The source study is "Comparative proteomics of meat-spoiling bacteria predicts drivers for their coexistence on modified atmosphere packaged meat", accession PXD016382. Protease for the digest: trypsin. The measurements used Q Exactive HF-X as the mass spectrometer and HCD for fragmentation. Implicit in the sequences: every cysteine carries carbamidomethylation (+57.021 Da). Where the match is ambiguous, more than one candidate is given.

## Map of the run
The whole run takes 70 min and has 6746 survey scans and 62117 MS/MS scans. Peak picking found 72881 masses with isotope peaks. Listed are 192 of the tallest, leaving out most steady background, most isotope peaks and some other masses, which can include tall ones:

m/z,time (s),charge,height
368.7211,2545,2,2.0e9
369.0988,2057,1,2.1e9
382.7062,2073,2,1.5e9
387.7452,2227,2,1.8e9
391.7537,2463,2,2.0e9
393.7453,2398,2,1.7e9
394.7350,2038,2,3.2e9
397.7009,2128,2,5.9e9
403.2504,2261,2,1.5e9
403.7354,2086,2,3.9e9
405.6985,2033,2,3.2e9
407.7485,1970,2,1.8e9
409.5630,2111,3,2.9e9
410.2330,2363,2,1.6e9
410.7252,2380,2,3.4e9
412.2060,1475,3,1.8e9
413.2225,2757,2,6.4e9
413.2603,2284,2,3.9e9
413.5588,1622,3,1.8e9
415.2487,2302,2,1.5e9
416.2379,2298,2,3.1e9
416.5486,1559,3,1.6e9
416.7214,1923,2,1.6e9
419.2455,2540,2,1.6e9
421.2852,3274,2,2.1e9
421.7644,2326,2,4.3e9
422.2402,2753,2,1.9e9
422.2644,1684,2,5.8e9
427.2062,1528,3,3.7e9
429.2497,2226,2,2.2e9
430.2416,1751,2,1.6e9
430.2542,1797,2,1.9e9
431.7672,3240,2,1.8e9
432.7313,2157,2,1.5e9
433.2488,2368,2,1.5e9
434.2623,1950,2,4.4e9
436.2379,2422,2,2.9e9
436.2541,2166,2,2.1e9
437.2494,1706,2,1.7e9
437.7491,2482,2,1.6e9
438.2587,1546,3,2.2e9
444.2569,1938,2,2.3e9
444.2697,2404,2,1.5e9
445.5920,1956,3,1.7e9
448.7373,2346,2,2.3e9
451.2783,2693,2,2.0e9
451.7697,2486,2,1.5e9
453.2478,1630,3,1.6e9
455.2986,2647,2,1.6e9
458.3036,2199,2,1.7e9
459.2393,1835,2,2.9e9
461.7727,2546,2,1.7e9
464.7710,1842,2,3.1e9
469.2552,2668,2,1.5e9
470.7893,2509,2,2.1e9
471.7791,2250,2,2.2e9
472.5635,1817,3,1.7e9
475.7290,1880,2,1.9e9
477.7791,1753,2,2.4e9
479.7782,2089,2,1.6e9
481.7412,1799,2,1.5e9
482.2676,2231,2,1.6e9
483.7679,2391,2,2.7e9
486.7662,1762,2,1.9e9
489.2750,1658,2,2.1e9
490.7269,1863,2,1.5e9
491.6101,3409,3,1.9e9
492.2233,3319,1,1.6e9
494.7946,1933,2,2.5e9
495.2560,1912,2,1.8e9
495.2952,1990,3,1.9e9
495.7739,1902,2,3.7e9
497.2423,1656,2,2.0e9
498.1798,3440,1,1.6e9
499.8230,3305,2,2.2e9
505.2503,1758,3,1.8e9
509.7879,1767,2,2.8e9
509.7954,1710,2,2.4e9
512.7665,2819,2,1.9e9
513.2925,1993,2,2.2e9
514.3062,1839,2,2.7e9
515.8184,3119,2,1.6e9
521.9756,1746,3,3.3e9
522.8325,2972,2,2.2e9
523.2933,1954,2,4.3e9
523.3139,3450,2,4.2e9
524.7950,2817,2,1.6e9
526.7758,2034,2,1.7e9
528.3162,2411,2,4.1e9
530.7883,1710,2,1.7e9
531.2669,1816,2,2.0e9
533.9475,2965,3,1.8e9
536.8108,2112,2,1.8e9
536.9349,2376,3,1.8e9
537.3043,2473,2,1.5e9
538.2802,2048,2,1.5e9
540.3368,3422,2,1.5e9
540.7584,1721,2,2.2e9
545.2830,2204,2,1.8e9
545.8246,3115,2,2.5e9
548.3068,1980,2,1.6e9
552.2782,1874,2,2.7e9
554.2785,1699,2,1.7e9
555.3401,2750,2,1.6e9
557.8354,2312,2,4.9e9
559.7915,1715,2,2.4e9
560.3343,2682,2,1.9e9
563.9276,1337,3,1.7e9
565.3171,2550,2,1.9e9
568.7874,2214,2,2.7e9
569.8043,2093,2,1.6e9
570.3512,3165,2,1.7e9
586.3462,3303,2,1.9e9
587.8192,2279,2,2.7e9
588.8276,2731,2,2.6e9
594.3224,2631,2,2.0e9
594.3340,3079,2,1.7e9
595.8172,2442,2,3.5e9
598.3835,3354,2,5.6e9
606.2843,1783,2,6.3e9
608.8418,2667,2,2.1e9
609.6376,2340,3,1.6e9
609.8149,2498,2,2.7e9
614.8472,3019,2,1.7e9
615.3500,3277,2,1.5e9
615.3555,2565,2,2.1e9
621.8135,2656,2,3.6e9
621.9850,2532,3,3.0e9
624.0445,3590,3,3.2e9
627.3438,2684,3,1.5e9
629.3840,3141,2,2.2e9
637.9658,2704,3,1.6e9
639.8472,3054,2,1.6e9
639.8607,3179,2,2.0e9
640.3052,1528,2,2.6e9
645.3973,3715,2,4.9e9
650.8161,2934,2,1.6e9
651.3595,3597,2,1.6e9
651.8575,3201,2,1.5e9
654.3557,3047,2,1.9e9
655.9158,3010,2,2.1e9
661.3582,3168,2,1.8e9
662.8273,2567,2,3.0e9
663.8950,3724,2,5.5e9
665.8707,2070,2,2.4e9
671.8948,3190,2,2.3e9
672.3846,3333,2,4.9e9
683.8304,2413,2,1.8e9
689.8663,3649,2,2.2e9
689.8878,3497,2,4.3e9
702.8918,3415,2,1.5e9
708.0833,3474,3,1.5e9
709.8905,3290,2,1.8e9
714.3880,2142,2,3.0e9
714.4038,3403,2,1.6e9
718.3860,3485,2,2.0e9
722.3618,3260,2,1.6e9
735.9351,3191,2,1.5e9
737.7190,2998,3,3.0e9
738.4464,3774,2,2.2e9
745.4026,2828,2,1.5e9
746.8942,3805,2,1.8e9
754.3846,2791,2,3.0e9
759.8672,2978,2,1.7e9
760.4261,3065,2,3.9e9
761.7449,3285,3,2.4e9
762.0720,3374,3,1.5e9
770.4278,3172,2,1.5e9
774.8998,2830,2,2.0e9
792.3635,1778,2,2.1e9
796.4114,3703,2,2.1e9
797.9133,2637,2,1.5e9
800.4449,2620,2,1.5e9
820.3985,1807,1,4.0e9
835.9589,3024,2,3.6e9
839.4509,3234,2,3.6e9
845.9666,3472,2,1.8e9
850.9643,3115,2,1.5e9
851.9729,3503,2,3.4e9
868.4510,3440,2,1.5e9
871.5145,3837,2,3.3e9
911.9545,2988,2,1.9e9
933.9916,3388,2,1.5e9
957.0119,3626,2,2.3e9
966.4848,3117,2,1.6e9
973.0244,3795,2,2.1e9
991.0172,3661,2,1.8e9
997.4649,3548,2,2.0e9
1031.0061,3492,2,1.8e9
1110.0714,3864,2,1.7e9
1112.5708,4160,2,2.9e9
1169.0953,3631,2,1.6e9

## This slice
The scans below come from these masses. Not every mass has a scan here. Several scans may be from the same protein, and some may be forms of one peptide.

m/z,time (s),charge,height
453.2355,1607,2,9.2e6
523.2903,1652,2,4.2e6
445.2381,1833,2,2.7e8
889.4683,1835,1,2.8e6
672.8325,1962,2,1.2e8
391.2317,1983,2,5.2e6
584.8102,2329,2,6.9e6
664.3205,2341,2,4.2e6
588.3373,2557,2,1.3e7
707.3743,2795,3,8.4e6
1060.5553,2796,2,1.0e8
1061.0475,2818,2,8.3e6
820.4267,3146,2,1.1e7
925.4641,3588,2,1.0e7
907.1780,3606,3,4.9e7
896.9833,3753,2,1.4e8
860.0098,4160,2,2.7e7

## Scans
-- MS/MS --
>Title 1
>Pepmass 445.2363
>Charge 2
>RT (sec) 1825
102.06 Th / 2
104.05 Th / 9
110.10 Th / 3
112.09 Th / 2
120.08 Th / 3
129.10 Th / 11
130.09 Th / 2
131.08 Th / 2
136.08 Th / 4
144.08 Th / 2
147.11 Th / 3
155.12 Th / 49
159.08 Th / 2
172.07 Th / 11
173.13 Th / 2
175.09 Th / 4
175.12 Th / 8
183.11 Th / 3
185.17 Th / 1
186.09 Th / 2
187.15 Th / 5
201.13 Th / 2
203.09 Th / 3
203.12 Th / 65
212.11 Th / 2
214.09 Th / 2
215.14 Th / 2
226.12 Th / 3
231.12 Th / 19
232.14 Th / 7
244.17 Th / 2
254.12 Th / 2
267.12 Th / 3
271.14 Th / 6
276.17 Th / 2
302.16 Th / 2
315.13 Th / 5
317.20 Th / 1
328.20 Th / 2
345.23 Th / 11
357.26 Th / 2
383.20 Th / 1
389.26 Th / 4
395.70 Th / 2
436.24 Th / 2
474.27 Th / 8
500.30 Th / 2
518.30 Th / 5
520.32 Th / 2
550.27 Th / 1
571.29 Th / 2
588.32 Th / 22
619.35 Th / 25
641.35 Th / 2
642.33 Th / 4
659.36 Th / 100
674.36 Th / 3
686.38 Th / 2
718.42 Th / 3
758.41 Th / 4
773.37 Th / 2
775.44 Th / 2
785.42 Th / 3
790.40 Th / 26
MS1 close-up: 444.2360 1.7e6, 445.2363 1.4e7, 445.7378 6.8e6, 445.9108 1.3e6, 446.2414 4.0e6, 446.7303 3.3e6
Peptide call: VMANEIGR
Probability: 99%
Runners-up: none close
Fragment matches:
imm E: 102.06
imm M: 104.05
imm R-NH3: 112.09
int. MA-CO: 175.09
y1+: 175.12
int. AN: 186.09
int. MA: 203.09
a2+: 203.12
b2+: 231.12
y2+: 232.14
b3+: 302.16
int. ANE: 315.13
y3-NH3+: 328.20
y3+: 345.23
y7++: 395.70
y4+: 474.27
y5-NH3+: 571.29
y5+: 588.32
y6-NH3+: 642.33
y6+: 659.36
y7-NH3+: 773.37
y7+: 790.40

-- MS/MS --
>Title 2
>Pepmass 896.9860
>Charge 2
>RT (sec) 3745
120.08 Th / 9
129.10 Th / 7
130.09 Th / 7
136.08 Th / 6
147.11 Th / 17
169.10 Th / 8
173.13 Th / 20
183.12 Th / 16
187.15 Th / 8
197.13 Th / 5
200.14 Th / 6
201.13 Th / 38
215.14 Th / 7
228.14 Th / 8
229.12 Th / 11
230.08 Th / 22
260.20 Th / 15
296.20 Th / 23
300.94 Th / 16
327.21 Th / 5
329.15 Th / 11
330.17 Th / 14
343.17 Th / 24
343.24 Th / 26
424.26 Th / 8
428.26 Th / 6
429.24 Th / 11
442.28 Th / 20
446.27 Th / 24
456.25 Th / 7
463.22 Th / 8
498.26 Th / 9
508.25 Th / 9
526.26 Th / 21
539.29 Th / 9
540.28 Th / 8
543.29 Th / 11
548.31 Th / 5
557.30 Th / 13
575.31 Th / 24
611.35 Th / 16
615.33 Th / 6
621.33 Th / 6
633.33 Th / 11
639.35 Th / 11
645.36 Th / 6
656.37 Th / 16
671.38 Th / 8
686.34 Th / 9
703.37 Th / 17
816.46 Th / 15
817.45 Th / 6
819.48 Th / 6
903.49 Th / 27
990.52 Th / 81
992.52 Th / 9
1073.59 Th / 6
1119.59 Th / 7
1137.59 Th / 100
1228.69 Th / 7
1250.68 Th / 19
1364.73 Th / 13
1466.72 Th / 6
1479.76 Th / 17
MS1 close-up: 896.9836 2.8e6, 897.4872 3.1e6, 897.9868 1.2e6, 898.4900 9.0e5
Peptide call: VTLDNLFSSLQEGELK
Probability: 99%
Runners-up: none close
Fragment matches:
imm F: 120.08
y1-H2O+: 129.10
y1-NH3+: 130.09
y1+: 147.11
a2+: 173.13
b2-H2O+: 183.12
int. TL-CO: 187.15
int. TL-H2O: 197.13
int. NL-CO: 200.14
b2+: 201.13
int. TL: 215.14
int. NL: 228.14
int. LD: 229.12
int. DN: 230.08
y2+: 260.20
b3-H2O+: 296.20
int. TLD: 330.17
int. LDN: 343.17
y4-H2O+: 428.26
b4+: 429.24
y4+: 446.27
int. LDNL: 456.25
b5-NH3+: 526.26
b5+: 543.29
y5-H2O+: 557.30
y5+: 575.31
b6-NH3+: 639.35
b6+: 656.37
y6-NH3+: 686.34
y6+: 703.37
y7+: 816.46
y8+: 903.49
y9+: 990.52
y10-H2O+: 1119.59
y10+: 1137.59
y11+: 1250.68
y12+: 1364.73
y13+: 1479.76

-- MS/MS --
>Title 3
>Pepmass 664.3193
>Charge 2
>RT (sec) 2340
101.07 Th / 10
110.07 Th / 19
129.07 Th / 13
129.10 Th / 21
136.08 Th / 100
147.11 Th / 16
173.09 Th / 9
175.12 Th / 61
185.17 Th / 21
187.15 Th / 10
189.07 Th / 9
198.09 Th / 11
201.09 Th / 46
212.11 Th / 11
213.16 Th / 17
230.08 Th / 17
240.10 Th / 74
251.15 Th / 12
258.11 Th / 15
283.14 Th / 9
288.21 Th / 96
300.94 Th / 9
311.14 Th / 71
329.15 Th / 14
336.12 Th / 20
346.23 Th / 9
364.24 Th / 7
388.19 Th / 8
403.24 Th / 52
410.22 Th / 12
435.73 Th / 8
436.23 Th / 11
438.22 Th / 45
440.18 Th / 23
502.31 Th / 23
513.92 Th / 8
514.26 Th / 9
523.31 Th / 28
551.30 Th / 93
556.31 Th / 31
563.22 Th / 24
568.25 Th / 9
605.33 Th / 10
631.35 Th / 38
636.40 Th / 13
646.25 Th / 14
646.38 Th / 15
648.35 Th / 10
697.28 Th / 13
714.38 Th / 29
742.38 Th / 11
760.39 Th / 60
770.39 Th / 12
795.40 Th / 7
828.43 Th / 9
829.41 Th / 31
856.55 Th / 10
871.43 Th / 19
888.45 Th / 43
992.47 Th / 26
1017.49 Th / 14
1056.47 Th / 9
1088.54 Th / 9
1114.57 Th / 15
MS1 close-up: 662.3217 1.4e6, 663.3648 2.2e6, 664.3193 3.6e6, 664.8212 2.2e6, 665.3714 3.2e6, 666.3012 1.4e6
Peptide call: (-17.03)-QQAEQEEVDIR
Probability: 99%
Runners-up: none close
Fragment matches:
imm Q: 101.07
int. AE-CO: 173.09
y1+: 175.12
int. AE: 201.09
a2+: 212.11
b2+: 240.10
int. EQ: 258.11
a3+: 283.14
y2+: 288.21
b3+: 311.14
int. QAE: 329.15
y3+: 403.24
y7-H2O++: 435.73
b4+: 440.18
y4+: 502.31
b5+: 568.25
y5+: 631.35
b6+: 697.28
y6-H2O+: 742.38
y6+: 760.39
y7-NH3+: 871.43
y7+: 888.45
y8+: 1017.49
y9+: 1088.54

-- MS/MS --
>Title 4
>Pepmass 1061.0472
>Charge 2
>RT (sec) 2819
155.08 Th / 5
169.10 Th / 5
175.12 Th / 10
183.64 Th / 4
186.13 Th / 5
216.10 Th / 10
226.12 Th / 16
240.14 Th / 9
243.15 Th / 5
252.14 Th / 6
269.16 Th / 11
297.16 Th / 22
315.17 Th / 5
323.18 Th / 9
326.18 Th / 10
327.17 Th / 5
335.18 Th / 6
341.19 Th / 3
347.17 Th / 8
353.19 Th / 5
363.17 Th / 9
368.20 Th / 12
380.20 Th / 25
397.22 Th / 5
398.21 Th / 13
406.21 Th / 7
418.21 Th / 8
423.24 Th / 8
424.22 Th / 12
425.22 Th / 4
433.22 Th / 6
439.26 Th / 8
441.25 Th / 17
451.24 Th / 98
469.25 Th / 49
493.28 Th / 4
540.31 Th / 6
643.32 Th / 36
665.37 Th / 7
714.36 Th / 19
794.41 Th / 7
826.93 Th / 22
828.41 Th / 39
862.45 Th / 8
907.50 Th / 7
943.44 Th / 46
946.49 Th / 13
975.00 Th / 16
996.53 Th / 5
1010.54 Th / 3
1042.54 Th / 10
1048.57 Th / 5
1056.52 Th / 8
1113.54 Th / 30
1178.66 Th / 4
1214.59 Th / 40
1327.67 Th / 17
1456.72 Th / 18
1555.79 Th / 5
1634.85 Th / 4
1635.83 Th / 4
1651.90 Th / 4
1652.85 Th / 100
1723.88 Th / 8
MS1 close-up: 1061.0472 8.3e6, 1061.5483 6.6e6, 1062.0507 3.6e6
Peptide call: TAGPAAPVEITGLN(+0.98)NAPQAGDR
Probability: 98%
Runners-up: none close
Fragment matches:
b2-H2O+: 155.08
int. PA: 169.10
y1+: 175.12
int. PQ: 226.12
int. PAA: 240.14
int. APQ: 297.16
int. PVE: 326.18
b4+: 327.17
y3+: 347.17
int. APQA: 368.20
b5-H2O+: 380.20
b5+: 398.21
y4+: 418.21
int. PVEI: 439.26
a6+: 441.25
b6-H2O+: 451.24
b6+: 469.25
int. PVEIT: 540.31
y6+: 643.32
b8+: 665.37
y7+: 714.36
b9+: 794.41
y16++: 826.93
y8+: 828.41
y17++: 862.45
b10+: 907.50
y9+: 943.44
y19++: 946.49
y20++: 975.00
y10+: 1056.52
y11+: 1113.54
b13+: 1178.66
y12+: 1214.59
y13+: 1327.67
y14+: 1456.72
y15+: 1555.79
y16-H2O+: 1634.85
y16-NH3+: 1635.83
y16+: 1652.85
y17+: 1723.88

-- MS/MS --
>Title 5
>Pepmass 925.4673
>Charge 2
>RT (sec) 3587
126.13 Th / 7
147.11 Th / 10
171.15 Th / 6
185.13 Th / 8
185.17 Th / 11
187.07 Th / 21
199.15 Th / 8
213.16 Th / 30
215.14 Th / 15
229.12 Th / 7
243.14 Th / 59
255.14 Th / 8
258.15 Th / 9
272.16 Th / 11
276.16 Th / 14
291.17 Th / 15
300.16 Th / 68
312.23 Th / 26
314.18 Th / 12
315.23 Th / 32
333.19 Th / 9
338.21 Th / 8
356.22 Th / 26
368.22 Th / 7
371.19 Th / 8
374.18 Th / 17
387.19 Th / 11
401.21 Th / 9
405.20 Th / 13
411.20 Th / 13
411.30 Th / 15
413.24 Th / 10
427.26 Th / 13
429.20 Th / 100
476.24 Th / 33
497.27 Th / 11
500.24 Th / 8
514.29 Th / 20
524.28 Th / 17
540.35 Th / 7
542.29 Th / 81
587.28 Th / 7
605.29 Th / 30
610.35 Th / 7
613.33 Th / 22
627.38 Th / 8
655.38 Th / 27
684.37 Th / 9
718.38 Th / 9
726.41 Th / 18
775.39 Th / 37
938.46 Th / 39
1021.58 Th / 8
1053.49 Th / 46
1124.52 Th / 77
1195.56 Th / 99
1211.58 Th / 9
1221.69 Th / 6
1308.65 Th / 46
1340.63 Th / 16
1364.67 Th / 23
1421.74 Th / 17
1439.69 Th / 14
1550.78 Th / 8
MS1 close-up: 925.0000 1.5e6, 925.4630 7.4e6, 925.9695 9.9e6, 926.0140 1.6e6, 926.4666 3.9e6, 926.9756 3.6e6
Peptide call: DAIELLAADYGIEAEEK
Probability: 99%
Runners-up: none close
Fragment matches:
y1+: 147.11
int. AI: 185.13
b2+: 187.07
int. IE-CO: 215.14
int. IE: 243.14
y2-H2O+: 258.15
a3+: 272.16
y2+: 276.16
b3+: 300.16
int. AIE: 314.18
int. IEL-H2O: 338.21
int. IEL: 356.22
int. LAAD: 371.19
y3-H2O+: 387.19
a4+: 401.21
y3+: 405.20
b4-H2O+: 411.20
int. AIEL: 427.26
b4+: 429.20
y4+: 476.24
a5+: 514.29
b5-H2O+: 524.28
b5+: 542.29
y5-H2O+: 587.28
y5+: 605.29
a6+: 627.38
b6+: 655.38
y6+: 718.38
b7+: 726.41
y7+: 775.39
y8+: 938.46
y9+: 1053.49
y10+: 1124.52
y11+: 1195.56
y12+: 1308.65
y13+: 1421.74
y14+: 1550.78

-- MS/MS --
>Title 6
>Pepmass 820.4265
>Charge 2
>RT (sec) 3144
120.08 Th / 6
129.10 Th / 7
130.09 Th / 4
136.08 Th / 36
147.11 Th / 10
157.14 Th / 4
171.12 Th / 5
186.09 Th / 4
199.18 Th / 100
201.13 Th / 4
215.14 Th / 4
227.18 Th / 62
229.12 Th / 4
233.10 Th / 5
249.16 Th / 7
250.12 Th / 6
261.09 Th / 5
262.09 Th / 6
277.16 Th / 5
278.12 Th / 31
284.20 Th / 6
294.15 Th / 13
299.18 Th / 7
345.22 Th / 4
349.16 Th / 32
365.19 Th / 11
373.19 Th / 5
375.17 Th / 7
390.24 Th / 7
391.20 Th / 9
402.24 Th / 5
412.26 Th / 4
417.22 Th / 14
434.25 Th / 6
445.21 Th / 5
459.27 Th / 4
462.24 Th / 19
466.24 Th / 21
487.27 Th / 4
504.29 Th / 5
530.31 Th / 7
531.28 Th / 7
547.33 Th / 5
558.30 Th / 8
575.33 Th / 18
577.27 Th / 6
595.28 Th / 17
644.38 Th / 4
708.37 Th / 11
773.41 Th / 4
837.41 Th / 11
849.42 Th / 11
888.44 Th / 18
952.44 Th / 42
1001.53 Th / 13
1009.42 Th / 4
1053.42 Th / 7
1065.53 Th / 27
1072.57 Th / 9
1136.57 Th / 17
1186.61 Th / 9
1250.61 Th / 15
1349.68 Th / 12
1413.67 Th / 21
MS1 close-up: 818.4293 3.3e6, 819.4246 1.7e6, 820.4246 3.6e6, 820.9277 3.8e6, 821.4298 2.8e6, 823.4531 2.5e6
Peptide call: IIYNAIDEIETAM(+15.99)K
Probability: 99%
Runners-up: none close
Fragment matches:
y1-H2O+: 129.10
y1-NH3+: 130.09
imm Y: 136.08
y1+: 147.11
int. NA: 186.09
a2+: 199.18
int. ID-CO: 201.13
b2+: 227.18
int. ID: 229.12
int. IY-CO: 249.16
int. YN-CO: 250.12
int. IY: 277.16
int. YN: 278.12
y2+: 294.15
int. NAI: 299.18
int. YNA: 349.16
y3+: 365.19
b3+: 390.24
int. IYN: 391.20
y4-CH4SO+: 402.24
int. IYNA: 462.24
y4+: 466.24
b4-NH3+: 487.27
b4+: 504.29
y5-CH4SO+: 531.28
a5+: 547.33
b5-NH3+: 558.30
b5+: 575.33
y5-H2O+: 577.27
y5+: 595.28
y6+: 708.37
y7-CH4SO+: 773.41
y7+: 837.41
y8-CH4SO+: 888.44
y8+: 952.44
y9-CH4SO+: 1001.53
y9+: 1065.53
y10-CH4SO+: 1072.57
y10+: 1136.57
y11-CH4SO+: 1186.61
y11+: 1250.61
y12-CH4SO+: 1349.68
y12+: 1413.67

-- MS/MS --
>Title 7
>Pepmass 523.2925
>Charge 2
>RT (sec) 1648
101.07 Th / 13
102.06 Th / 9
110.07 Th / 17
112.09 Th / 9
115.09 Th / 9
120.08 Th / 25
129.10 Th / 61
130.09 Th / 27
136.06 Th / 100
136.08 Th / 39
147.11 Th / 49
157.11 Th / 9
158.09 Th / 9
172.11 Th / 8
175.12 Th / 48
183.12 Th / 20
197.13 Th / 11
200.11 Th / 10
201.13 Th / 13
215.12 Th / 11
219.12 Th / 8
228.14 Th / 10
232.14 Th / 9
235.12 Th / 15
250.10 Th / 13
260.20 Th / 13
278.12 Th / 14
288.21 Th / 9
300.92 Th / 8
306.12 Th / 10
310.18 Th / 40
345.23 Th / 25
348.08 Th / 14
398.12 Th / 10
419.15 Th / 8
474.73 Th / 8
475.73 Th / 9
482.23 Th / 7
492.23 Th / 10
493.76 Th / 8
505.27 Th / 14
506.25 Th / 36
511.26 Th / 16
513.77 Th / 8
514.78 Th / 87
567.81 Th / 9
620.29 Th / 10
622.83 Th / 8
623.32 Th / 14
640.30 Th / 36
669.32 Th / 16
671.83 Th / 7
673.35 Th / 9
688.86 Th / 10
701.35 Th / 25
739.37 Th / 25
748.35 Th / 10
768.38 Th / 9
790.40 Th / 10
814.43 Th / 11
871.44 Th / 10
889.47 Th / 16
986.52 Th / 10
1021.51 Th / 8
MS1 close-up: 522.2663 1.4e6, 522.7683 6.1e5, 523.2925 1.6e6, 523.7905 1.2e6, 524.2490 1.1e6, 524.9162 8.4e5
Compared with scan 1, this peptide measures about 156.11 Da heavier. The peaks in common include that scan's y1+, y2+, y3+ and y7+.
Peptide call: RVMANEIGR
Probability: 99%
Runners-up: none close
Fragment matches:
imm E: 102.06
imm R-NH3: 112.09
y1-H2O+: 157.11
y1-NH3+: 158.09
y1+: 175.12
y2-NH3+: 215.12
y2+: 232.14
y3+: 345.23
precursor-NH3++: 514.78
a6+: 673.35
b6+: 701.35
y7+: 790.40
b7+: 814.43
y8+: 889.47

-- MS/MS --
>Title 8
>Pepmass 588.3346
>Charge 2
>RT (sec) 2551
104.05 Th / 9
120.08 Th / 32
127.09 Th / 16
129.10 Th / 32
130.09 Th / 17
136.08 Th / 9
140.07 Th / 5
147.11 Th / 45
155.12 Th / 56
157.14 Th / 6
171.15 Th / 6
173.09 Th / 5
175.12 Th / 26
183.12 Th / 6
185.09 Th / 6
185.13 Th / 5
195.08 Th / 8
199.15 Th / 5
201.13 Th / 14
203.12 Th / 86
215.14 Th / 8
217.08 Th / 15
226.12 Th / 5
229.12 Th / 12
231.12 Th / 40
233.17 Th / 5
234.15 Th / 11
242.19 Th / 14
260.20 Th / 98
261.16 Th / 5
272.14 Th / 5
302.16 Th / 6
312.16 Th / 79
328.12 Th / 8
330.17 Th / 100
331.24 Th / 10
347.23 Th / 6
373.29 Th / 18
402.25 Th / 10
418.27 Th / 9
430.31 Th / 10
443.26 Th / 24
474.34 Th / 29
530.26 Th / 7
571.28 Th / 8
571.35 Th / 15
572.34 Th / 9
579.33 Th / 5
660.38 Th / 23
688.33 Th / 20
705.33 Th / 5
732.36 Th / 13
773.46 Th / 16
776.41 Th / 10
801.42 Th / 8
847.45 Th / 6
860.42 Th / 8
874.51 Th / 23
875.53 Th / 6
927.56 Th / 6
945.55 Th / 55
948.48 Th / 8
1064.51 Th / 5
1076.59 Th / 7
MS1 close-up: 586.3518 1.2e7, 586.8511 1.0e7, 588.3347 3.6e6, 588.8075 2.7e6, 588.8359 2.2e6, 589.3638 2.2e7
Peptide call: VMATLNQALSK
Probability: 99%
Runners-up: none close
Fragment matches:
imm M: 104.05
y1-H2O+: 129.10
y1-NH3+: 130.09
y1+: 147.11
a2+: 203.12
b2+: 231.12
y2+: 234.15
b3+: 302.16
y3+: 347.23
y4+: 418.27
precursor-H2O++: 579.33
y6+: 660.38
y7+: 773.46
y8+: 874.51
y9+: 945.55
y10+: 1076.59

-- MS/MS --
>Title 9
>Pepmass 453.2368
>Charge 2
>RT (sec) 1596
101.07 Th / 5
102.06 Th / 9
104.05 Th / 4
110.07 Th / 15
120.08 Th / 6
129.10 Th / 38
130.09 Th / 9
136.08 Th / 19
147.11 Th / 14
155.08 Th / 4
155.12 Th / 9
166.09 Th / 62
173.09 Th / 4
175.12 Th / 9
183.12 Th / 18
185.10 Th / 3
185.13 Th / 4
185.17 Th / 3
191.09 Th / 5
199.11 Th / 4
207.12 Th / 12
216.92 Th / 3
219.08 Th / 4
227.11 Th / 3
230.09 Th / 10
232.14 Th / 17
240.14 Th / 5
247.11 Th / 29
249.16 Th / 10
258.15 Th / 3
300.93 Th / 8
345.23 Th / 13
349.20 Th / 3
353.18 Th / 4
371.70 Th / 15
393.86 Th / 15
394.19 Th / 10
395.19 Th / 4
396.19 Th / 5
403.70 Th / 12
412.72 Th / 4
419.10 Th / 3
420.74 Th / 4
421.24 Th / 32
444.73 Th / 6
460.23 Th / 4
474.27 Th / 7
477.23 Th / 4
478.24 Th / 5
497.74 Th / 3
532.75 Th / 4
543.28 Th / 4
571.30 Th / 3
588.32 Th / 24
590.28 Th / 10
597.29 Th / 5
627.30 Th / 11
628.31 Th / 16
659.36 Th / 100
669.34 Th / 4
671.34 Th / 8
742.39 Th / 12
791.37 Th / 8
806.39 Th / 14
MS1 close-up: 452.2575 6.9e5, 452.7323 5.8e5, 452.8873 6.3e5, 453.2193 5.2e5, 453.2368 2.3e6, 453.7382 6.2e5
Compared with scan 1, the neutral mass is about 16.00 Da heavier. Recurring here: scan 1's y1+, y2+, y3+, y4+, y5+ and y6+. Moved by the same mass, divided by the ion's charge: that scan's b2+ to 247.11, y7+ to 806.39, y7++ to 403.70.
Peptide call: VM(+15.99)ANEIGR
Probability: 99%
Runners-up: none close
Fragment matches:
imm E: 102.06
imm M: 104.05
y1+: 175.12
b2-CH4SO+: 183.12
y2+: 232.14
b2+: 247.11
y3+: 345.23
y7-CH4SO++: 371.70
y7-NH3++: 395.19
y7++: 403.70
precursor-CH4SO++: 421.24
y4+: 474.27
y5-NH3+: 571.30
y5+: 588.32
y6+: 659.36
y7-CH4SO+: 742.39
y7+: 806.39

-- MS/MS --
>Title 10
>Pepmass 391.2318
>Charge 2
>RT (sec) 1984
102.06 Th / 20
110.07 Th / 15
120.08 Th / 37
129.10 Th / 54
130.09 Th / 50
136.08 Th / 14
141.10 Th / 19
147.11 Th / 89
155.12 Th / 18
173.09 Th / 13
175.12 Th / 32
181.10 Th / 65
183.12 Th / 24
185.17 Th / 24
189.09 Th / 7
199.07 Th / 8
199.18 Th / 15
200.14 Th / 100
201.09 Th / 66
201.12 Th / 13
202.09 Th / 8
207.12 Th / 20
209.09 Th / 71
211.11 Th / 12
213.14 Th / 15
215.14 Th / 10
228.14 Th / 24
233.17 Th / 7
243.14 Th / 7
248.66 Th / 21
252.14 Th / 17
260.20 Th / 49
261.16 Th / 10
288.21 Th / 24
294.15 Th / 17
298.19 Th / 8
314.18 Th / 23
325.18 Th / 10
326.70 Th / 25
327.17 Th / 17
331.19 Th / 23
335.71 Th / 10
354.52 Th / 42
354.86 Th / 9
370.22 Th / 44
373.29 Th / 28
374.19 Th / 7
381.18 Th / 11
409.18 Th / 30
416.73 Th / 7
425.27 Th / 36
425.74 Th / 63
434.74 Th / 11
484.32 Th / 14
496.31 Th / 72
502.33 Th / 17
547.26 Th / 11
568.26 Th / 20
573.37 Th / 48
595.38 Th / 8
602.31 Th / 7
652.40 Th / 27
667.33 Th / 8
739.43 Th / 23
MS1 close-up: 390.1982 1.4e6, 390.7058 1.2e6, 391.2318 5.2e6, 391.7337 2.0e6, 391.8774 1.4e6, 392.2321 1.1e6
Peptide call: (-18.01)-EPAEIIK
Probability: 75%
Runners-up: none close
Fragment matches:
imm E: 102.06
y1-H2O+: 129.10
y1-NH3+: 130.09
y1+: 147.11
a2+: 181.10
b2+: 209.09
a3+: 252.14
y2+: 260.20
int. AEI: 314.18
y6++: 335.71
y3+: 373.29
a4+: 381.18
b4+: 409.18
y4-H2O+: 484.32
y4+: 502.33
y5+: 573.37

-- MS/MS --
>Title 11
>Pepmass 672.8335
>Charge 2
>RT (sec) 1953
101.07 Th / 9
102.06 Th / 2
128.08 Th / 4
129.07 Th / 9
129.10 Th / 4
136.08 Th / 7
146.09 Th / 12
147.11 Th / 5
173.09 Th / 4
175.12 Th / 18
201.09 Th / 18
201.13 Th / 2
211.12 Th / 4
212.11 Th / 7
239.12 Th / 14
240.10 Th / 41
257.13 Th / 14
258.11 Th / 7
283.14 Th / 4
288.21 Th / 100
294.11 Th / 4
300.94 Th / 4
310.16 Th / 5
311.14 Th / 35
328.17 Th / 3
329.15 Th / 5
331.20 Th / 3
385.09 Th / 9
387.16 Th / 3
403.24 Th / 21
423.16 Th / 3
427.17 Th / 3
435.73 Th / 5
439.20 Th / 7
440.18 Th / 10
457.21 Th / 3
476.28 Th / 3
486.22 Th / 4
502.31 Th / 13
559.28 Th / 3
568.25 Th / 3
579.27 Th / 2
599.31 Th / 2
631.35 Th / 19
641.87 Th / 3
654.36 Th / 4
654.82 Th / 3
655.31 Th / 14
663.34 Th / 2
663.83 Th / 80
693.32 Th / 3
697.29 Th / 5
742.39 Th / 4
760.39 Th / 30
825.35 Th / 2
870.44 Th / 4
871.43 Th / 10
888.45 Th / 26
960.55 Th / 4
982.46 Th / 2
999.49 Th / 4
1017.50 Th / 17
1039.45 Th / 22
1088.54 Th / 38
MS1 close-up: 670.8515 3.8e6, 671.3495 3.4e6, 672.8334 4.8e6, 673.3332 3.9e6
Compared with scan 3, the neutral mass is about 17.03 Da heavier. The peaks in common include that scan's y2+, y3+, y4+, y5+, y6+, y7+, y8+ and y9+. Moved by the same mass: that scan's b2+ to 257.13, b3+ to 328.17, b4+ to 457.21.
Peptide call: QQAEQEEVDIR
Probability: 99%
Runners-up: none close
Fragment matches:
a1+: 101.07
imm E: 102.06
int. AE-CO: 173.09
y1+: 175.12
int. AE: 201.09
b2-H2O+: 239.12
b2-NH3+: 240.10
b2+: 257.13
int. EQ: 258.11
y2+: 288.21
b3-H2O+: 310.16
b3-NH3+: 311.14
b3+: 328.17
int. QAE: 329.15
int. EQE: 387.16
y3+: 403.24
y7-H2O++: 435.73
b4-H2O+: 439.20
b4-NH3+: 440.18
b4+: 457.21
y4+: 502.31
b5-NH3+: 568.25
y5+: 631.35
precursor-H2O++: 663.83
b6-NH3+: 697.29
y6-H2O+: 742.39
y6+: 760.39
b7-H2O+: 825.35
y7-H2O+: 870.44
y7-NH3+: 871.43
y7+: 888.45
y8-H2O+: 999.49
y8+: 1017.50
b9-H2O+: 1039.45
y9+: 1088.54

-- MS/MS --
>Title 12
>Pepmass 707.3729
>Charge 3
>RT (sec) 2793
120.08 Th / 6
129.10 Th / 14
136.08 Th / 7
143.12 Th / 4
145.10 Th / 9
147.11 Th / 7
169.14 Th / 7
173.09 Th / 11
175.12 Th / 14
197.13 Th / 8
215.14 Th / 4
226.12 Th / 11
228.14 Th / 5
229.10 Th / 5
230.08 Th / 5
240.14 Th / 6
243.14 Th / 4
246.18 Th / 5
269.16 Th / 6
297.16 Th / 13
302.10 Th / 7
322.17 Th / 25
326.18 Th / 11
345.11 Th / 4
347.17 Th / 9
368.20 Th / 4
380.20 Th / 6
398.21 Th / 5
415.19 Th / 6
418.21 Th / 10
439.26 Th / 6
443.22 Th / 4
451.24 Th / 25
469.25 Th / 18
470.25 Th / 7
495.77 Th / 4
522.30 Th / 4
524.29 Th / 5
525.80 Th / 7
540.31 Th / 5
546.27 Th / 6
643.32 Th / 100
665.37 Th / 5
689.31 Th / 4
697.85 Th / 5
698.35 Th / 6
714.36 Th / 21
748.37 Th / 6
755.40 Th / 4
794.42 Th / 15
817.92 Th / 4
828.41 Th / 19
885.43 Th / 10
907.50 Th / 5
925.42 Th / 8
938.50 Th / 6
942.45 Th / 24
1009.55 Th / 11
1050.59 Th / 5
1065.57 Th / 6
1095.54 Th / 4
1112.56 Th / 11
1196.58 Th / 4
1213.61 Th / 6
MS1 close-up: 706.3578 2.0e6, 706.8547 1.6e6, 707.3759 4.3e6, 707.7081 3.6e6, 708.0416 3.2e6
Compared with scan 4, the neutral mass is about 0.98 Da lighter. Shared peaks include scan 4's b9+, b10+, y1+, y3+, y4+, y6+, y7+ and y8+. Moved by the same mass: scan 4's y9+ to 942.45, y11+ to 1112.56, y12+ to 1213.61.
Peptide call: TAGPAAPVEITGLNNAPQAGDR
Probability: 99%
Runners-up: none close
Fragment matches:
a2+: 145.10
int. PV-CO: 169.14
b2+: 173.09
y1+: 175.12
int. PV: 197.13
int. IT: 215.14
int. PQ: 226.12
int. LN: 228.14
int. NN: 229.10
int. PAA: 240.14
int. EI: 243.14
int. APQ: 297.16
y6++: 322.17
int. PVE: 326.18
y3+: 347.17
int. APQA: 368.20
b5-H2O+: 380.20
b5+: 398.21
y4+: 418.21
int. PVEI: 439.26
b6-H2O+: 451.24
b6+: 469.25
int. PVEIT: 540.31
y5+: 546.27
y6+: 643.32
b8+: 665.37
y7+: 714.36
b9+: 794.42
y16-NH3++: 817.92
y8+: 828.41
b10+: 907.50
y9-NH3+: 925.42
y9+: 942.45
b12+: 1065.57
y11-NH3+: 1095.54
y11+: 1112.56
y12-NH3+: 1196.58
y12+: 1213.61

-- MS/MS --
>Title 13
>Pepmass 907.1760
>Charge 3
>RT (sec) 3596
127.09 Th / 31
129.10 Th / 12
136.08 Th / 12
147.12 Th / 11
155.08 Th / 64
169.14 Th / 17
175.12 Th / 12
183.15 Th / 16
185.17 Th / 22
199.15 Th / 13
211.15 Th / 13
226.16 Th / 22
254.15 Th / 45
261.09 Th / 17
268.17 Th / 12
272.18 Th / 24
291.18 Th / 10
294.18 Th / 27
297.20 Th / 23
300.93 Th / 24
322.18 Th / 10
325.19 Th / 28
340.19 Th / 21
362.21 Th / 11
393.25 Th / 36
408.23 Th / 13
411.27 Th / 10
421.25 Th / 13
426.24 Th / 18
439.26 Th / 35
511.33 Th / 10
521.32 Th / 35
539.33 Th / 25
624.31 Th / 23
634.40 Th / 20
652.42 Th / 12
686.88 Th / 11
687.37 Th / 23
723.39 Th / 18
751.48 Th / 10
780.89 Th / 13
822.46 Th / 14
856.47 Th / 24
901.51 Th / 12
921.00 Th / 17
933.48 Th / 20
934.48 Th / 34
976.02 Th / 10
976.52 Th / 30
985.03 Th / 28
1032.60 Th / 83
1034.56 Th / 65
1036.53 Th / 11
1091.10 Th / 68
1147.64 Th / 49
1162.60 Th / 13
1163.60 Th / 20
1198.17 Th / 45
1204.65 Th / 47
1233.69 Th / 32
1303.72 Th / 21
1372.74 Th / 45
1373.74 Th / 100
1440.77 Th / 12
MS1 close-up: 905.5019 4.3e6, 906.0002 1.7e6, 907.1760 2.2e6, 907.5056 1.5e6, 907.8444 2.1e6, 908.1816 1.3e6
Peptide call: GPVATLLVQEGTLHVGDPIVVGSTFGR
Probability: 99%
Runners-up: none close
Fragment matches:
a2+: 127.09
b2+: 155.08
y1+: 175.12
int. PI-CO: 183.15
int. VV: 199.15
int. PI: 211.15
a3+: 226.16
b3+: 254.15
int. PVA: 268.17
a4+: 297.20
b4+: 325.19
b5-H2O+: 408.23
b5+: 426.24
a6+: 511.33
b6-H2O+: 521.32
b6+: 539.33
b7-H2O+: 634.40
b7+: 652.42
y7+: 723.39
b8+: 751.48
y8+: 822.46
y17++: 856.47
precursor-NH3+++: 901.51
y18++: 921.00
y19-H2O++: 976.02
y19-NH3++: 976.52
y19++: 985.03
y10+: 1032.60
y20++: 1034.56
y21++: 1091.10
y22++: 1147.64
y23++: 1198.17
y12+: 1204.65
y24++: 1233.69
y13+: 1303.72
y14+: 1440.77

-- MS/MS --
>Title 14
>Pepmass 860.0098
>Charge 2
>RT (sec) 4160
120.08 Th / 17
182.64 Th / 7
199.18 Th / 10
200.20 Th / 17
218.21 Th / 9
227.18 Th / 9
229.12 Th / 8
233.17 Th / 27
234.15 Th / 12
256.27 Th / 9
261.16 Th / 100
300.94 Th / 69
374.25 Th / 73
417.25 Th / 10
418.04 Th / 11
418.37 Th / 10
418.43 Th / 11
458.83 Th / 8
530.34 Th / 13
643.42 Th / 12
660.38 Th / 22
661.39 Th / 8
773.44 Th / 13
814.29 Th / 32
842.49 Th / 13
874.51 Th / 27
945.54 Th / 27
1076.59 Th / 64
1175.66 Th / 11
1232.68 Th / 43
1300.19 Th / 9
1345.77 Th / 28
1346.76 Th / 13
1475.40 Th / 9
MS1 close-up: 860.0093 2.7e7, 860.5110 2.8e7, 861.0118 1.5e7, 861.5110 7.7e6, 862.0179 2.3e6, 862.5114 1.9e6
Against scan 8, this peptide measures about 543.35 Da heavier. The peaks in common include that scan's y2+, y6+, y8+, y9+ and y10+.
Peptide call: LFLLGVMATLNQALSK
Probability: 99%
Runners-up: none close
Fragment matches:
imm F: 120.08
int. LL-CO: 199.18
int. LL: 227.18
a2+: 233.17
y2+: 234.15
b2+: 261.16
b3+: 374.25
b6+: 643.42
y6+: 660.38
y8+: 874.51
y9+: 945.54
y10+: 1076.59
y11+: 1175.66
y12+: 1232.68
y13+: 1345.77

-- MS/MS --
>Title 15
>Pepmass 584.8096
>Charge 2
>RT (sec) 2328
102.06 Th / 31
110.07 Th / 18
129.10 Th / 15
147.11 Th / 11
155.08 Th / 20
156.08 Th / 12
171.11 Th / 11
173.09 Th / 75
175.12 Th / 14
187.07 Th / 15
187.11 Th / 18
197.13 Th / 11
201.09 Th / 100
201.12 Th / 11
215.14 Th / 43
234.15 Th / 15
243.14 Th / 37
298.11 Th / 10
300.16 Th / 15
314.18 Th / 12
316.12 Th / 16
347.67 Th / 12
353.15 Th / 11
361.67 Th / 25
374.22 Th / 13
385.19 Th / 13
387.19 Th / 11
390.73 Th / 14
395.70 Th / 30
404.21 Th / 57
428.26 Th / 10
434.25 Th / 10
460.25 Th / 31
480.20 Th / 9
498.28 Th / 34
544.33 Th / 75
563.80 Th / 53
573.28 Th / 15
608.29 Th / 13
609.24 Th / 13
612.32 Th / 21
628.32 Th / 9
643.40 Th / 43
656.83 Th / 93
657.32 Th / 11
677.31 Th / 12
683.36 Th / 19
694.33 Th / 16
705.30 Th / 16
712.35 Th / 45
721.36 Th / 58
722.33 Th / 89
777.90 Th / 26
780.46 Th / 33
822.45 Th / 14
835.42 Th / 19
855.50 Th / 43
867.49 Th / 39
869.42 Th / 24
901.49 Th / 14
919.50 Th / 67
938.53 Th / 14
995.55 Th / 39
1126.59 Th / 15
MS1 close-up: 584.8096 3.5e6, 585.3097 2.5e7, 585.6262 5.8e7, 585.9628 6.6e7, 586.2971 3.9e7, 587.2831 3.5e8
Peptide call: VSLGEAGGITQH
Probability: 90%
Runners-up: none close
Fragment matches:
imm E: 102.06
imm H: 110.07
y1+: 156.08
b2+: 187.11
y3+: 385.19
y4+: 498.28
y6+: 612.32
y7+: 683.36
y9+: 869.42

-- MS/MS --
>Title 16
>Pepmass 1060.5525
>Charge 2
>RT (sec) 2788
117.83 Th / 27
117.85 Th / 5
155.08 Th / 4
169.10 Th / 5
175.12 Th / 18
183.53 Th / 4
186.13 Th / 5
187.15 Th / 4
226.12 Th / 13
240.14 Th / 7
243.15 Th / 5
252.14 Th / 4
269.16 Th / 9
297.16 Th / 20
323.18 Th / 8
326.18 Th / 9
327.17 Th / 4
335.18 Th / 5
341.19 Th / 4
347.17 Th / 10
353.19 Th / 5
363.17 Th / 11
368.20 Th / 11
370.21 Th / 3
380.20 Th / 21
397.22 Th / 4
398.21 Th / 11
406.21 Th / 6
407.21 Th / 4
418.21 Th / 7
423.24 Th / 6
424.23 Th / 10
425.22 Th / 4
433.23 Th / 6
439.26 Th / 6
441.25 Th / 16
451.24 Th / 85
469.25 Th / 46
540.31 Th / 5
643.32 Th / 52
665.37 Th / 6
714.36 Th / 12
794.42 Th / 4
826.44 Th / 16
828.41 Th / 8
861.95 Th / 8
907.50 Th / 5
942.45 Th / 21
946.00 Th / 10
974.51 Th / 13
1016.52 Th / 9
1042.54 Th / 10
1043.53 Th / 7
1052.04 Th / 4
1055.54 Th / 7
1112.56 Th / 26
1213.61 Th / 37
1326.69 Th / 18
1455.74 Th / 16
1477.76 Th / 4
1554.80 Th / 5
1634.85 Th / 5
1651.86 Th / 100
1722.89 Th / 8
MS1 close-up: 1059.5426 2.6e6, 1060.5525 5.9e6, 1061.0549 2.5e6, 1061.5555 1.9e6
The same neutral mass as scan 12, in a different charge state and at about the same time. Shared peaks include scan 12's y3+, y4+, y6+, y7+, y8+, y9+, y11+ and y12+.
Peptide call: TAGPAAPVEITGLNNAPQAGDR
Probability: 99%
Runners-up: none close
Fragment matches:
b2-H2O+: 155.08
int. PA: 169.10
y1+: 175.12
int. PQ: 226.12
int. PAA: 240.14
int. APQ: 297.16
int. PVE: 326.18
b4+: 327.17
y3+: 347.17
int. APQA: 368.20
a5+: 370.21
b5-H2O+: 380.20
b5+: 398.21
y4+: 418.21
int. PVEI: 439.26
a6+: 441.25
b6-H2O+: 451.24
b6+: 469.25
int. PVEIT: 540.31
y6+: 643.32
b8+: 665.37
y7+: 714.36
b9+: 794.42
y16++: 826.44
y8+: 828.41
y17++: 861.95
b10+: 907.50
y9+: 942.45
y19++: 946.00
y20++: 974.51
precursor-NH3++: 1052.04
y10+: 1055.54
y11+: 1112.56
y12+: 1213.61
y13+: 1326.69
y14+: 1455.74
y15+: 1554.80
y16+: 1651.86
y17+: 1722.89

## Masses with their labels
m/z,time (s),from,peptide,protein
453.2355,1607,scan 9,VM(+15.99)ANEIGR,infB
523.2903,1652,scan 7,RVMANEIGR,infB
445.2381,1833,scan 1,VMANEIGR,infB
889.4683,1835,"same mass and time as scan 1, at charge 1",VMANEIGR,infB
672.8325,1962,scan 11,QQAEQEEVDIR,infB
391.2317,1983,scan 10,(-18.01)-EPAEIIK (uncertain),"infB, if the peptide is right"
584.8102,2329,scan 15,VSLGEAGGITQH,infB
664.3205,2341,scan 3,(-17.03)-QQAEQEEVDIR,infB
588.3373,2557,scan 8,VMATLNQALSK,infB
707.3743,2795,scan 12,TAGPAAPVEITGLNNAPQAGDR,infB
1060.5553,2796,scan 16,TAGPAAPVEITGLNNAPQAGDR,infB
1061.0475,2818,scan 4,TAGPAAPVEITGLN(+0.98)NAPQAGDR,infB
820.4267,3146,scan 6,IIYNAIDEIETAM(+15.99)K,infB
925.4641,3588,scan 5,DAIELLAADYGIEAEEK,infB
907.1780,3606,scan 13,GPVATLLVQEGTLHVGDPIVVGSTFGR,infB
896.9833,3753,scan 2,VTLDNLFSSLQEGELK,infB
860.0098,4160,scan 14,LFLLGVMATLNQALSK,infB

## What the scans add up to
- Scans 1, 2, 3, 4, 5, 6, 7, 8, 9, 11, 12, 13, 14, 15 and 16: 11 peptides of Translation initiation factor IF-2 (infB, A0A5F0MBC6). These scans cover residues 250-282, 332-343, 495-521, 523-531, 535-556, 588-603, 672-682 and 686-699 of its 804 residues. Scan 10 may belong here too.